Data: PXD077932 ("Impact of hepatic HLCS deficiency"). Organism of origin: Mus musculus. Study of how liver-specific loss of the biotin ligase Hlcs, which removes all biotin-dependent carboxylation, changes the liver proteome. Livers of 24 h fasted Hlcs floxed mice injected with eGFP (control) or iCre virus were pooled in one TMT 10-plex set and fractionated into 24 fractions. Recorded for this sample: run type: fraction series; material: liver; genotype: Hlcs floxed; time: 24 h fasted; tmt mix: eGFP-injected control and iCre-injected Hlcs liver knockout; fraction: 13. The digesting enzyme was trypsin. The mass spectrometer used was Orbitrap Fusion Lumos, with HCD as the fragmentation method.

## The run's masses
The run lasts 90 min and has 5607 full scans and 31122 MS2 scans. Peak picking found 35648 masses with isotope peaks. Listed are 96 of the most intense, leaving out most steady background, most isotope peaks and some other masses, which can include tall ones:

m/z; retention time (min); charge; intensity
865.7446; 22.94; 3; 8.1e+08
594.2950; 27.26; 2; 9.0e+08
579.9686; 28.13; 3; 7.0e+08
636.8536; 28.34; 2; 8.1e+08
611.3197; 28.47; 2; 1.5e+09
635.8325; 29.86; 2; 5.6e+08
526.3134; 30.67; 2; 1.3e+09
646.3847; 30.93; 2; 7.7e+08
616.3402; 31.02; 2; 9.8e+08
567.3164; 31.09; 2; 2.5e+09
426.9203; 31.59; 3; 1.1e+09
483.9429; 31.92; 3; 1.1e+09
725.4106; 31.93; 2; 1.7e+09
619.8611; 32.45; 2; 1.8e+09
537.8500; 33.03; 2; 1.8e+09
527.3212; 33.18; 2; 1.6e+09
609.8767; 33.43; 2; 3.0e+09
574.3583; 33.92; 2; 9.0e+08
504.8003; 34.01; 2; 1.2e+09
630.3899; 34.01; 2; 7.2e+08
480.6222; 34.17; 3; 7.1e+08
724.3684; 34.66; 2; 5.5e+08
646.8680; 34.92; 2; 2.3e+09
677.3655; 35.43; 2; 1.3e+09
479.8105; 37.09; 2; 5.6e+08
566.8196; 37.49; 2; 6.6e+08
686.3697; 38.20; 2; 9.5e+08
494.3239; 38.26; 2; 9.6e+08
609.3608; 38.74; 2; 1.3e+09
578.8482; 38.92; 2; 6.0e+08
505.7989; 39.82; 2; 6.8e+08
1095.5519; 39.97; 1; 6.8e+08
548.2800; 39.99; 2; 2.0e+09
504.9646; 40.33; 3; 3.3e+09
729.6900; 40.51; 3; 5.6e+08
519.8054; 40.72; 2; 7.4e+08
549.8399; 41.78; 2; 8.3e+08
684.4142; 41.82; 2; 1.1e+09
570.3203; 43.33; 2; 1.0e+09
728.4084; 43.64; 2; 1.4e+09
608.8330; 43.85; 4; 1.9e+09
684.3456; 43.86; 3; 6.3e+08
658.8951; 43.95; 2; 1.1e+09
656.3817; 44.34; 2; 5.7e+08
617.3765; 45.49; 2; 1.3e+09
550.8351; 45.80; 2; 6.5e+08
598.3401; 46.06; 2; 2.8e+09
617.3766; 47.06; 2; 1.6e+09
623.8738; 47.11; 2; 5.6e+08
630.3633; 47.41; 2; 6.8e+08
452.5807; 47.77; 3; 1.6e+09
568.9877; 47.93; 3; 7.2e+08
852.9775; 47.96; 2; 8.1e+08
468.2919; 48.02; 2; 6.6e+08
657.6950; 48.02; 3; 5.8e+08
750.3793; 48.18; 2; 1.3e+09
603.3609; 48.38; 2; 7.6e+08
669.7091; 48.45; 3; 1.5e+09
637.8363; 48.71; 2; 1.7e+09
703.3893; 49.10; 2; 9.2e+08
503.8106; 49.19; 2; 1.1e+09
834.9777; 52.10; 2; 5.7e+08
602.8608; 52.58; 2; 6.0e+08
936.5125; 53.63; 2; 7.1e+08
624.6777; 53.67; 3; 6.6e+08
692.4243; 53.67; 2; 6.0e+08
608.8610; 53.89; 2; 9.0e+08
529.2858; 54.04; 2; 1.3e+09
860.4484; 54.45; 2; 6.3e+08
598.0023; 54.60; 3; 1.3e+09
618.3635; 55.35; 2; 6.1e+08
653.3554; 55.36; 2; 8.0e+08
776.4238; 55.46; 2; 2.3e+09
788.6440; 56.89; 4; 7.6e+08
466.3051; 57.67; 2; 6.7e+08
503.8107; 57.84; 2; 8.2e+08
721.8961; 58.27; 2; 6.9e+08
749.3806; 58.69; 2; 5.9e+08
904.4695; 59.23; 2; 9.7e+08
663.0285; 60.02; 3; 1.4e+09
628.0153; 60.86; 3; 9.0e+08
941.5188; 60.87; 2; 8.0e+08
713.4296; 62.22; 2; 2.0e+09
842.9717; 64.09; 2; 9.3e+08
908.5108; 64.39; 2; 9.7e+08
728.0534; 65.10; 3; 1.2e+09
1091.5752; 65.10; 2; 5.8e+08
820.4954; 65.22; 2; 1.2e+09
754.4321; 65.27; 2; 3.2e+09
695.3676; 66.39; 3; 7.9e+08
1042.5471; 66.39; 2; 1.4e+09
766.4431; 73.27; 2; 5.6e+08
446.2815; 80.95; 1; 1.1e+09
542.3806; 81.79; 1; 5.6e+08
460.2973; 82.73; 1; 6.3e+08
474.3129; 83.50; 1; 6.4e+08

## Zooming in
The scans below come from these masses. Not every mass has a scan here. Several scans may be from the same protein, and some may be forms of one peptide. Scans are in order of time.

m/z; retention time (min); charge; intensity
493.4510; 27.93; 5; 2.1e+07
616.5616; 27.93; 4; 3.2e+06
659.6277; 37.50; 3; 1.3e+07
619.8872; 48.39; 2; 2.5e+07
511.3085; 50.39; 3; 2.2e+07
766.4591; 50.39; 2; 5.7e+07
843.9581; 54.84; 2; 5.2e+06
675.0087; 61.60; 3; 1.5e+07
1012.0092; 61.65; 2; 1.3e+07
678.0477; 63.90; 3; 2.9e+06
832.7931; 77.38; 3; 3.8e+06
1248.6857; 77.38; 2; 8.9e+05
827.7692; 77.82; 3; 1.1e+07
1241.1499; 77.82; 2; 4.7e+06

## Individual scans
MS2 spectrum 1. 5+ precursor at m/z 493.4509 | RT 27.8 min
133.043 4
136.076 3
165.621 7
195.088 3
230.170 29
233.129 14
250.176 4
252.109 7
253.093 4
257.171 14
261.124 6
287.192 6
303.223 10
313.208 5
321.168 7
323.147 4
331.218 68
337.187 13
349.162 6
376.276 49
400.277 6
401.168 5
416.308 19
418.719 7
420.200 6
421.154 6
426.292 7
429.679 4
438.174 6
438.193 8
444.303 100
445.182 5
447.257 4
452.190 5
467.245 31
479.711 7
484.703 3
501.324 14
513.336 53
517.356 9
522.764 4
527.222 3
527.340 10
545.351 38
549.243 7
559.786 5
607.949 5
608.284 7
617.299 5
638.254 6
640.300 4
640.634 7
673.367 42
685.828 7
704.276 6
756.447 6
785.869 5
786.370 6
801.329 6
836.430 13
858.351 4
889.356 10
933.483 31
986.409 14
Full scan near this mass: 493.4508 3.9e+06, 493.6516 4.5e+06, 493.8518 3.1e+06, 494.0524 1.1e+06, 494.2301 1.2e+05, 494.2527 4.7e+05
Match: [TMT6plex]-TLTPGGHAEHDGQPYC[Carbamidomethyl]HK[TMT6plex]
P(correct): 0.99
Close rivals: none
Protein: Cysteine-rich protein 2 (Crip2, Q9DCT8)
Fragment assignments: b2 (444.303); b1 (331.218); y2 (513.336); y1 (376.276); y3 (673.367); b3 (545.351); y5 (933.483); y5^2+ (467.245); cleaved tag (230.170); a2 (416.308); PY-CO internal (233.129); y2^2+ (257.171); y4 (836.430); y3^2+ (337.187); b3-H2O (527.340); a1 (303.223); a3 (517.356); PGGHAE internal (549.243); b2-H2O (426.292); y15^3+ isotope (640.634); y9^2+ (685.828); GGH internal (252.109); y4^2+ (418.719); y14^3+ isotope (608.284); y11^2+ isotope (786.370); PGGHA internal (420.200); PYC[Carbamidomethyl] internal (421.154); b6 (756.447); PY internal (261.124); HDGQ internal (438.174); PGGH internal (349.162); y14^3+ (607.949); y11^2+ (785.869); y8^2+ (617.299); y7^2+ (559.786); HD internal (253.093); GGHA internal (323.147); imm. C(cam) (133.043); y6-NH3^2+ (522.764); y15^3+ (640.300); b7^2+ (447.257); GH internal (195.088); imm. Y (136.076)

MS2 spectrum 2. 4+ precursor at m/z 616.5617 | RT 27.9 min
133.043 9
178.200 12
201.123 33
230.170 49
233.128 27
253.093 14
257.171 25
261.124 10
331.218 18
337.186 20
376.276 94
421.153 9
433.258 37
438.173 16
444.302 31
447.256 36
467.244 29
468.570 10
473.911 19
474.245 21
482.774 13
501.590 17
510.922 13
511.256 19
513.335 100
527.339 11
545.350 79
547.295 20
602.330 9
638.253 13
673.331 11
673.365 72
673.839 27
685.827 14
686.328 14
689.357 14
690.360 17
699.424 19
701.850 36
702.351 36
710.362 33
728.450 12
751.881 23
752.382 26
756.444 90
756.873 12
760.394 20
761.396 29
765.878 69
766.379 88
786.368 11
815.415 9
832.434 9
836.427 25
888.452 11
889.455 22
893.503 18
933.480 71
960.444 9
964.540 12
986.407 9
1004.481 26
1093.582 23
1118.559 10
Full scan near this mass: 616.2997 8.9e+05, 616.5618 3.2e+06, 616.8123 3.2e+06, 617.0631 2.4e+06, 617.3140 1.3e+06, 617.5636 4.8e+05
The same neutral mass as scan 1, at another charge and at about the same time. The peaks in common include scan 1's y2, y2^2+, y3, y3^2+, y4, y5, y5^2+ and y9^2+.
Match: [TMT6plex]-TLTPGGHAEHDGQPYC[Carbamidomethyl]HK[TMT6plex]
P(correct): 0.99
Close rivals: none
Protein: Cysteine-rich protein 2 (Crip2, Q9DCT8)
Fragment assignments: y2 (513.335); y1 (376.276); b6 (756.444); b13^2+ isotope (766.379); b3 (545.350); y3 (673.365); y5 (933.480); b13^2+ (765.878); cleaved tag (230.170); b12^2+ isotope (702.351); b7^2+ (447.256); b12^2+ (701.850); b2 (444.302); y5^2+ (467.244); PY-CO internal (233.128); y4 (836.427); y2^2+ (257.171); b9 (1093.582); b9^2+ (547.295); y3^2+ (337.186); b13^3+ isotope (511.256); b5 (699.424); b7 (893.503); b1 (331.218); HDGQ internal (438.173); HD internal (253.093); y9^2+ isotope (686.328); y9^2+ (685.827); b13^3+ (510.922); b8^2+ (482.774); a6 (728.450); b13-H2O^2+ (756.873); b8 (964.540); b3-H2O (527.339); PY internal (261.124); y7 (1118.559); PYC[Carbamidomethyl] internal (421.153); imm. C(cam) (133.043)

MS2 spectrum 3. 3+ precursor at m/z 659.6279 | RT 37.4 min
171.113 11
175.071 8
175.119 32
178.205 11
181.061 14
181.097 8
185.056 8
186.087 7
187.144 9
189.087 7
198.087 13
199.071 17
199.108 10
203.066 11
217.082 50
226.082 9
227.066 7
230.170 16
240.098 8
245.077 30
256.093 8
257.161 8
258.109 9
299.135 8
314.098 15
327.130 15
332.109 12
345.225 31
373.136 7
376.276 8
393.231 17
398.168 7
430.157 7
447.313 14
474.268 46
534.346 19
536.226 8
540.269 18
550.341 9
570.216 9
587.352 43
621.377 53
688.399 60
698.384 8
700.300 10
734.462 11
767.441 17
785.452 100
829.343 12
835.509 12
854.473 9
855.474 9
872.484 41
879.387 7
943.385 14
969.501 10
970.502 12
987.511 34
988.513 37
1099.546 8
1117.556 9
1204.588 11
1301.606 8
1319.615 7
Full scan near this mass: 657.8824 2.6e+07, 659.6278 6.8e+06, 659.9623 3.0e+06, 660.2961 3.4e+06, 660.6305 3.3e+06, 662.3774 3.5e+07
Match: not identified

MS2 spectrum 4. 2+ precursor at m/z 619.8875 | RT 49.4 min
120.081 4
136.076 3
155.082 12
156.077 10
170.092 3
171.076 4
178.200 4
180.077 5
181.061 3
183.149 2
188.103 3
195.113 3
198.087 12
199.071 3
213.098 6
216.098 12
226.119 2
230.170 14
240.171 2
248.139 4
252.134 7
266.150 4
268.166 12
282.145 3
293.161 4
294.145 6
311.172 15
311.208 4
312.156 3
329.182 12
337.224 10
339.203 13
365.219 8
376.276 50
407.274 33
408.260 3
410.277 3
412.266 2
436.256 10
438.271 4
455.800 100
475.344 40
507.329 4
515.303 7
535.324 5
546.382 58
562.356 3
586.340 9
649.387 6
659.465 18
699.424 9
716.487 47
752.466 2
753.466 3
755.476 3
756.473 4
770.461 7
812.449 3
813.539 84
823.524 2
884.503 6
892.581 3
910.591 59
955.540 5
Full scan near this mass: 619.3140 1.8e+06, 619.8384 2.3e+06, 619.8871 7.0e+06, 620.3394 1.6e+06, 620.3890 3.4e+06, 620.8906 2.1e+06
Match: QSLPPGLAVK[TMT6plex]
P(correct): 0.99
Close rivals: none
Protein: Large ribosomal subunit protein eL38 (Rpl38, Q9JJI8)
Fragment assignments: y7^2+ (455.800); y6 (813.539); y7 (910.591); y3 (546.382); y1 (376.276); y5 (716.487); y2 (475.344); y6^2+ (407.274); y4 (659.465); b3-H2O (311.172); cleaved tag (230.170); PGLA internal (339.203); PGL internal (268.166); b2 (216.098); PG internal (155.082); b3 (329.182); b2-H2O (198.087); PPGLA internal (436.256); LPPG internal (365.219); PPG internal (252.134); PPGLAV internal (535.324); PGLAV internal (438.271); a2 (188.103); b3-NH3 (312.156); b2-NH3 (199.071); PP internal (195.113)

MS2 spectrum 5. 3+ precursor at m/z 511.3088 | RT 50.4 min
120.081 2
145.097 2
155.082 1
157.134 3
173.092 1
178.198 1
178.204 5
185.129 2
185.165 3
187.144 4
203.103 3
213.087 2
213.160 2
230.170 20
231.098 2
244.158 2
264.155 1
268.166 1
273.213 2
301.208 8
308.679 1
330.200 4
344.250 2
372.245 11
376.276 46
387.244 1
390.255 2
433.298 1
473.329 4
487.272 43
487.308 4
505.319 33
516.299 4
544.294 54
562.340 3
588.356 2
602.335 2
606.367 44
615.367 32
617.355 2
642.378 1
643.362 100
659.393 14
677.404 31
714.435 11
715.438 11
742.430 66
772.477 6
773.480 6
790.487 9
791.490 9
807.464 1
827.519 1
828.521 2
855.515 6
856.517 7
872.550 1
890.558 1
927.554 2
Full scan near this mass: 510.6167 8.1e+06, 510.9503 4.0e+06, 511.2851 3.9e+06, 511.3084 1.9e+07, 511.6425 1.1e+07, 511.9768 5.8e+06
Match: [TMT6plex]-AAN[Deamidated]GVVLATEK[TMT6plex]
P(correct): 0.99
Close rivals: none
Protein: Proteasome subunit alpha type-2 (Psma2, P49722)
Fragment assignments: b5 (643.362); b6 (742.430); b4 (544.294); y1 (376.276); y3 (606.367); b3 (487.272); y2 (505.319); a5 (615.367); y4 (677.404); cleaved tag (230.170); y4-H2O (659.393); a6 (714.435); b2 (372.245); y5 (790.487); b1 (301.208); y5-H2O (772.477); b7 (855.515); a4 (516.299); y2-H2O (487.308); y4-H2O^2+ (330.200); LA-CO internal (157.134); VL-CO internal (185.165); TE-CO internal (203.103); TE-H2O internal (213.087); y3-H2O (588.356); LA internal (185.129); VL internal (213.160); a1 (273.213); AT-CO internal (145.097); a2 (344.250); y2-H2O^2+ (244.158); TE internal (231.098); AT internal (173.092); a7 (827.519); AT-H2O internal (155.082)

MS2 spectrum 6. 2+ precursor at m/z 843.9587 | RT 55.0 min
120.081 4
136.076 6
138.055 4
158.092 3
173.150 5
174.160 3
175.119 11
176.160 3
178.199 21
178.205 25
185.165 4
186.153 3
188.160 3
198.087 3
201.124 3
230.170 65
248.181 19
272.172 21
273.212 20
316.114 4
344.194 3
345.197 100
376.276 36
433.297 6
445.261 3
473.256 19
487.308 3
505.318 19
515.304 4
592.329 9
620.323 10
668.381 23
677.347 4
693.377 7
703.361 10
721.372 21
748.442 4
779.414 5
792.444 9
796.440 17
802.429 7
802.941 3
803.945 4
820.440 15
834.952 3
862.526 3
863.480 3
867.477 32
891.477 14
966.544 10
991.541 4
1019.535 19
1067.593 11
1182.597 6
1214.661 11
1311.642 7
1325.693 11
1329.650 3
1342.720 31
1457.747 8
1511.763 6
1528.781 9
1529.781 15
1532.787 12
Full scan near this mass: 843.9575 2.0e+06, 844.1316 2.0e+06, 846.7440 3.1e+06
Match: [TMT6plex]-N[Deamidated]QFTVAQYEK[TMT6plex]
P(correct): 0.99
Close rivals: none
Protein: Sulfotransferase 1 family member D1 (Sult1d1, Q3UZZ6)
Fragment assignments: b1 (345.197); cleaved tag (230.170); y1 (376.276); y5 (867.477); y9 (1342.720); y3 (668.381); b4 (721.372); y2 (505.318); b2 (473.256); b7 (1019.535); y4 (796.440); b5 (820.440); b6 (891.477); y7 (1067.593); y9-NH3 (1325.693); y8 (1214.661); y6 (966.544); b3 (620.323); b4-H2O (703.361); a5 (792.444); a3 (592.329); b9 (1311.642); a4 (693.377); b5-H2O (802.429); b8 (1182.597); imm. Y (136.076); y4-NH3 (779.414); a7 (991.541); imm. F (120.081); a2 (445.261); a6 (863.480); parent-H2O^2+ (834.952); y2-H2O (487.308); TV internal (201.124)

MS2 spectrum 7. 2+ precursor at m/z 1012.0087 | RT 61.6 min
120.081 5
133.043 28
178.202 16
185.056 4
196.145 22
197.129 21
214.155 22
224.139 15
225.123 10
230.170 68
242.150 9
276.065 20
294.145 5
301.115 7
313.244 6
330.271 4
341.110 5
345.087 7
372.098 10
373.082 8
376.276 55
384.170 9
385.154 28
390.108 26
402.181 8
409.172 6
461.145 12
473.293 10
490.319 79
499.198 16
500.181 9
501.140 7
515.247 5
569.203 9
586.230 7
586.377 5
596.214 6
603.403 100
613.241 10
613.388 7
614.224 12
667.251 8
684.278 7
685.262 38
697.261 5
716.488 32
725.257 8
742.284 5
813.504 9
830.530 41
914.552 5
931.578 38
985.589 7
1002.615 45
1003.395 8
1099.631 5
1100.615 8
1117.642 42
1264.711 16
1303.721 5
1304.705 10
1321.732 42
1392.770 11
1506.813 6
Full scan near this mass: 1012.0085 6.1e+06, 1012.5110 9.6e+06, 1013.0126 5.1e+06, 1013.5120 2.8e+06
Match: QLC[Carbamidomethyl]DNAGFDATNILNK[TMT6plex]
P(correct): 0.99
Close rivals: none
Protein: T-complex protein 1 subunit eta (Cct7, P80313)
Fragment assignments: y3 (603.403); y2 (490.319); cleaved tag (230.170); y1 (376.276); y7 (1002.615); y10 (1321.732); y8 (1117.642); y5 (830.530); y6 (931.578); b6-NH3 (685.262); y4 (716.488); b3-NH3 (385.154); imm. C(cam) (133.043); C[Carbamidomethyl]DN internal (390.108); a2 (214.155); C[Carbamidomethyl]D internal (276.065); b4-H2O (499.198); y9 (1264.711); b2-H2O (224.139); b5-NH3 (614.224); C[Carbamidomethyl]DNA internal (461.145); y11 (1392.770); b5-H2O (613.241); y2-NH3 (473.293); b2-NH3 (225.123); y10-NH3 (1304.705); b4-NH3 (500.181); b3-H2O (384.170); y5-NH3 (813.504); b2 (242.150); b9-H2O (1003.395); b3 (402.181); y8-NH3 (1100.615); b6-H2O (684.278); y7-NH3 (985.589); DNA internal (301.115); y12 (1506.813); b7-NH3 (742.284); imm. F (120.081); y10-H2O (1303.721); y6-NH3 (914.552); y8-H2O (1099.631); y3-NH3 (586.377)

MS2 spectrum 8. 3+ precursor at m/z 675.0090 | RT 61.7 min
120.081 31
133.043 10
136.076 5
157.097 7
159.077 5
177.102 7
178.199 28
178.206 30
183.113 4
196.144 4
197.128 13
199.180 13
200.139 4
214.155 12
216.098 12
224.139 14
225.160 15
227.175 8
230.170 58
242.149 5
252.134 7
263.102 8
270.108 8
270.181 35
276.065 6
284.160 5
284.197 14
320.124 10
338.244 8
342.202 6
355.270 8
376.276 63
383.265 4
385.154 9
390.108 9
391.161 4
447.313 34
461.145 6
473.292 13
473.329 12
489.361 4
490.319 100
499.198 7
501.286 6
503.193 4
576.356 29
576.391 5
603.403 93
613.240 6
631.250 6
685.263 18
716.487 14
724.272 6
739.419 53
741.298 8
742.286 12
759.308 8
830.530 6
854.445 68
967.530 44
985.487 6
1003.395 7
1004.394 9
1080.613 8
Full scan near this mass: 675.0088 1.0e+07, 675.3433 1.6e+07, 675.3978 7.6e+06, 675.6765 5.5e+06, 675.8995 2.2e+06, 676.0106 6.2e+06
Same neutral mass as scan 7, at another charge and at about the same time. Recurring here: that scan's b2, y1, y2, y3, y4 and y5.
Match: QLC[Carbamidomethyl]DNAGFDATNILNK[TMT6plex]
P(correct): 0.99
Close rivals: none
Protein: T-complex protein 1 subunit eta (Cct7, P80313)
Fragment assignments: y2 (490.319); y3 (603.403); y1 (376.276); cleaved tag (230.170); imm. F (120.081); b6-NH3 (685.263); y4 (716.487); b2-H2O (224.139); IL-CO internal (199.180); y2-NH3 (473.292); a2 (214.155); TN internal (216.098); b7-NH3 (742.286); imm. C(cam) (133.043); GFD internal (320.124); C[Carbamidomethyl]DN internal (390.108); b3-NH3 (385.154); IL internal (227.175); b7-H2O (741.298); FD internal (263.102); b7 (759.308); b9-H2O (1003.395); b4-H2O (499.198); y5 (830.530); b5-H2O (613.240); C[Carbamidomethyl]DNA internal (461.145); C[Carbamidomethyl]D internal (276.065); b5 (631.250); b2 (242.149); LC[Carbamidomethyl]DN internal (503.193); AGFD internal (391.161)

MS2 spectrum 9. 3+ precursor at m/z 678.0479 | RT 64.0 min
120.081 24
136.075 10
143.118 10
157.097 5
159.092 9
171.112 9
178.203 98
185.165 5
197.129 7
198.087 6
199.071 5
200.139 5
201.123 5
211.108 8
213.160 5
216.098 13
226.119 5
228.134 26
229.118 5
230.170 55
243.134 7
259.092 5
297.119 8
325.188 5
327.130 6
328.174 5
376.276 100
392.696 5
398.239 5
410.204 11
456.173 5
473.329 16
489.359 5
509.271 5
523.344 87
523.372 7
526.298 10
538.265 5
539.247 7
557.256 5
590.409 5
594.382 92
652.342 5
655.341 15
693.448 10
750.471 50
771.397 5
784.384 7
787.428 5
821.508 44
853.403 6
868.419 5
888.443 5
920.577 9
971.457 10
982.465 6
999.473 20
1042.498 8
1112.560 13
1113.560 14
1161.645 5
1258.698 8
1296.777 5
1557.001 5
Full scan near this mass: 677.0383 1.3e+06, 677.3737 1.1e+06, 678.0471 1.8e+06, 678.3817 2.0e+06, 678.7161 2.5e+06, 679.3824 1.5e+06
Match: VQGGALEESQLVAGVAFK[TMT6plex]
P(correct): 0.99
Close rivals: none
Protein: T-complex protein 1 subunit eta (Cct7, P80313)
Fragment assignments: y1 (376.276); y3 (594.382); y2 (523.344); cleaved tag (230.170); y5 (750.471); y6 (821.508); b2 (228.134); imm. F (120.081); b10 (999.473); b7 (655.341); b11 isotope (1113.560); b11 (1112.560); SQ internal (216.098); b6 (526.298); y4 (693.448); VA-CO internal (143.118); VA internal (171.112); y7 (920.577); b2-NH3 (211.108); LE internal (243.134); b8 (784.384); SQ-H2O internal (198.087); b9-H2O (853.403); LV-CO internal (185.165); b6-NH3 (509.271); GV internal (157.097); EE internal (259.092); LV internal (213.160); a2 (200.139)

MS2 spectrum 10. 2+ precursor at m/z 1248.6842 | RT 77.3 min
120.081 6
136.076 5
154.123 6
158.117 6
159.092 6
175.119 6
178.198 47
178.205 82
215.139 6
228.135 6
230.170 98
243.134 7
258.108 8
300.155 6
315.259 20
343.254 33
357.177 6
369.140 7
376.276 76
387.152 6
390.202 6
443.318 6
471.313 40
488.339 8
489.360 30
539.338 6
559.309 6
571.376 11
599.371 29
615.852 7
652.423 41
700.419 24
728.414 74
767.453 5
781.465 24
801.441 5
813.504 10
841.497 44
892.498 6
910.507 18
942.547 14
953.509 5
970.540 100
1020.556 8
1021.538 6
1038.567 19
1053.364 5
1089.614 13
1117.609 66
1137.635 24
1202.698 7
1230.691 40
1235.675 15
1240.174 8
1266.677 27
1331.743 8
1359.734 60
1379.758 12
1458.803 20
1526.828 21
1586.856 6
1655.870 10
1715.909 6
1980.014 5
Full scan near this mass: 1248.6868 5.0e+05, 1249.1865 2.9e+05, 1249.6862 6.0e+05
Match: [TMT6plex]-LQQELEFLEVQEEYIK[TMT6plex]
P(correct): 0.99
Close rivals: none
Protein: 26S proteasome regulatory subunit 6B (Psmc4, P54775)
Fragment assignments: b6 (970.540); cleaved tag (230.170); y1 (376.276); b4 (728.414); b7 (1117.609); b9 (1359.734); b5 (841.497); y3 (652.423); b8 (1230.691); b2 (471.313); b1 (343.254); y2 (489.360); b3 (599.371); y8 (1266.677); a4 (700.419); y4 (781.465); y7 (1137.635); y10 (1526.828); b10 (1458.803); a1 (315.259); y6 (1038.567); y5 (910.507); a6 (942.547); a7 (1089.614); y9 (1379.758); a3 (571.376); y11 (1655.870); a5 (813.504); y6-H2O (1020.556); parent-NH3^2+ (1240.174); QE internal (258.108); a9 (1331.743); a8 (1202.698); QEE-H2O internal (369.140); EL internal (243.134); a2 (443.318); b11 (1586.856); y5-H2O (892.498); LEF internal (390.202); imm. F (120.081); QEE internal (387.152); EL-CO internal (215.139); y6-NH3 (1021.538); b12 (1715.909); VQ internal (228.135); EVQ internal (357.177); b6-NH3 (953.509); imm. Y (136.076)

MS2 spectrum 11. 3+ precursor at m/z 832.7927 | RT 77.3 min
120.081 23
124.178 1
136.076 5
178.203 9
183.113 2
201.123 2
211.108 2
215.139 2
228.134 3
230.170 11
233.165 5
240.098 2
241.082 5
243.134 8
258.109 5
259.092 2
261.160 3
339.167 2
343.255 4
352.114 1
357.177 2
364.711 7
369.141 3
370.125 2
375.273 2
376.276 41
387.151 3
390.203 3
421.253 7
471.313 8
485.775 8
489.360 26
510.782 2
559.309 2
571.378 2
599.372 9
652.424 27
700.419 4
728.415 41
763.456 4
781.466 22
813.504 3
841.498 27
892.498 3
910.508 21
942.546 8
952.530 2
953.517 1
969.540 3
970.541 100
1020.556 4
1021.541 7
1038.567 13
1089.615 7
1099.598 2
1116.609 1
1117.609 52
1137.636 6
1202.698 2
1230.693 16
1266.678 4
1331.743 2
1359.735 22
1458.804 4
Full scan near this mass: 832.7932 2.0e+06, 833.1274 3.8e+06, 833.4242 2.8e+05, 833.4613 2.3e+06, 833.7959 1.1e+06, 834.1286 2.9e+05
The same neutral mass as scan 10, in a different charge state and at about the same time. Shared peaks include that scan's y1, y2, y3, y4, y5, y6, y7 and y8.
Match: [TMT6plex]-LQQELEFLEVQEEYIK[TMT6plex]
P(correct): 0.99
Close rivals: none
Protein: 26S proteasome regulatory subunit 6B (Psmc4, P54775)
Fragment assignments: b6 (970.541); b7 (1117.609); y1 (376.276); b4 (728.415); b5 (841.498); y3 (652.424); y2 (489.360); imm. F (120.081); b9 (1359.735); y4 (781.466); y5 (910.508); b8 (1230.693); y6 (1038.567); cleaved tag (230.170); b3 (599.372); EL internal (243.134); b2 (471.313); a6 (942.546); y6-NH3 (1021.541); a7 (1089.615); y7 (1137.636); QE internal (258.109); FL-CO internal (233.165); EE-H2O internal (241.082); imm. Y (136.076); b10 (1458.804); y6-H2O (1020.556); b1 (343.255); y4-H2O (763.456); a4 (700.419); y8 (1266.678); VQ internal (228.134); y5-H2O (892.498); FL internal (261.160); a5 (813.504); LEF internal (390.203); QEE internal (387.151); QEE-H2O internal (369.141); b7-H2O (1099.598); a8 (1202.698); QE-H2O internal (240.098); a9 (1331.743); EE internal (259.092); EVQ internal (357.177); y6-H2O^2+ (510.782); EL-CO internal (215.139); b6-H2O (952.530); a3 (571.378); EVQ-H2O internal (339.167); b6-NH3 (953.517)

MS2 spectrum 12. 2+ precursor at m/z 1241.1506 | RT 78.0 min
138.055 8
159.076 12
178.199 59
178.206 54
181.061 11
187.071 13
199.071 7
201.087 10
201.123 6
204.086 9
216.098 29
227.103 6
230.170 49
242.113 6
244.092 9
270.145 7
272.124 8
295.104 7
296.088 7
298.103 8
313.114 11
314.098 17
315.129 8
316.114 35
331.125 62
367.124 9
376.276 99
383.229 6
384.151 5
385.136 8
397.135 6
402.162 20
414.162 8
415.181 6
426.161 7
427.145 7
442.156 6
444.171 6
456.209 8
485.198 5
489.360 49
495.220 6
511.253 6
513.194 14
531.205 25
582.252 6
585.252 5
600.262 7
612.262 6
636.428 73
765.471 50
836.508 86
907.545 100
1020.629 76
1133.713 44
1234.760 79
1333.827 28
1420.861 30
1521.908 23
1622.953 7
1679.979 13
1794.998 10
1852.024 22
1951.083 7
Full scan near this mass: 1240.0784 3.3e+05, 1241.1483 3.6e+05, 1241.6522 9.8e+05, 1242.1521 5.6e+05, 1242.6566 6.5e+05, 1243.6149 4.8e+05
Match: SQDAEVGDGTTSVTLLAAEFLK[TMT6plex]
P(correct): 0.99
Close rivals: none
Protein: T-complex protein 1 subunit eta (Cct7, P80313)
Fragment assignments: y6 (907.545); y1 (376.276); y5 (836.508); y9 (1234.760); y7 (1020.629); y3 (636.428); b3 (331.125); y4 (765.471); y2 (489.360); cleaved tag (230.170); y8 (1133.713); DAE internal (316.114); y11 (1420.861); b2 (216.098); y10 (1333.827); b5 (531.205); y12 (1521.908); y16 (1852.024); b4 (402.162); b3-NH3 (314.098); b5-H2O (513.194); y14 (1679.979); DA internal (187.071); GT internal (159.076); b3-H2O (313.114); y15 (1794.998); AE internal (201.087); QD internal (244.092); DAE-H2O internal (298.103); b4-NH3 (385.136); QDA internal (315.129); VGD internal (272.124); y13 (1622.953); b2-NH3 (199.071); y17 (1951.083); DAEV internal (415.181); b6-H2O (612.262); VT internal (201.123); QDAE internal (444.171); b4-H2O (384.151)

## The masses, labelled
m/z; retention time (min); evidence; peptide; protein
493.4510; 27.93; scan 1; [TMT6plex]-TLTPGGHAEHDGQPYC[Carbamidomethyl]HK[TMT6plex]; Crip2
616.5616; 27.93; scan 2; [TMT6plex]-TLTPGGHAEHDGQPYC[Carbamidomethyl]HK[TMT6plex]; Crip2
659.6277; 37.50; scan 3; unassigned; -
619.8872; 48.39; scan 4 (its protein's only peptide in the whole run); QSLPPGLAVK[TMT6plex]; Rpl38 (rests on one peptide)
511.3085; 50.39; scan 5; [TMT6plex]-AAN[Deamidated]GVVLATEK[TMT6plex]; Psma2
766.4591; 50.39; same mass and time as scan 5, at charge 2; [TMT6plex]-AAN[Deamidated]GVVLATEK[TMT6plex]; Psma2
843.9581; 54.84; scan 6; [TMT6plex]-N[Deamidated]QFTVAQYEK[TMT6plex]; Sult1d1
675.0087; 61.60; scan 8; QLC[Carbamidomethyl]DNAGFDATNILNK[TMT6plex]; Cct7
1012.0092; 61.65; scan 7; QLC[Carbamidomethyl]DNAGFDATNILNK[TMT6plex]; Cct7
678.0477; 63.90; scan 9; VQGGALEESQLVAGVAFK[TMT6plex]; Cct7
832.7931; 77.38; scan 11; [TMT6plex]-LQQELEFLEVQEEYIK[TMT6plex]; Psmc4
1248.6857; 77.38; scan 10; [TMT6plex]-LQQELEFLEVQEEYIK[TMT6plex]; Psmc4
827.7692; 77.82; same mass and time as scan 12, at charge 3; SQDAEVGDGTTSVTLLAAEFLK[TMT6plex]; Cct7
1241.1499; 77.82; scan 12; SQDAEVGDGTTSVTLLAAEFLK[TMT6plex]; Cct7

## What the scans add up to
- Scans 7, 8, 9 and 12: 3 peptides of T-complex protein 1 subunit eta (Cct7, P80313). These scans cover residues 85-106, 200-217 and 448-463 of its 544 residues.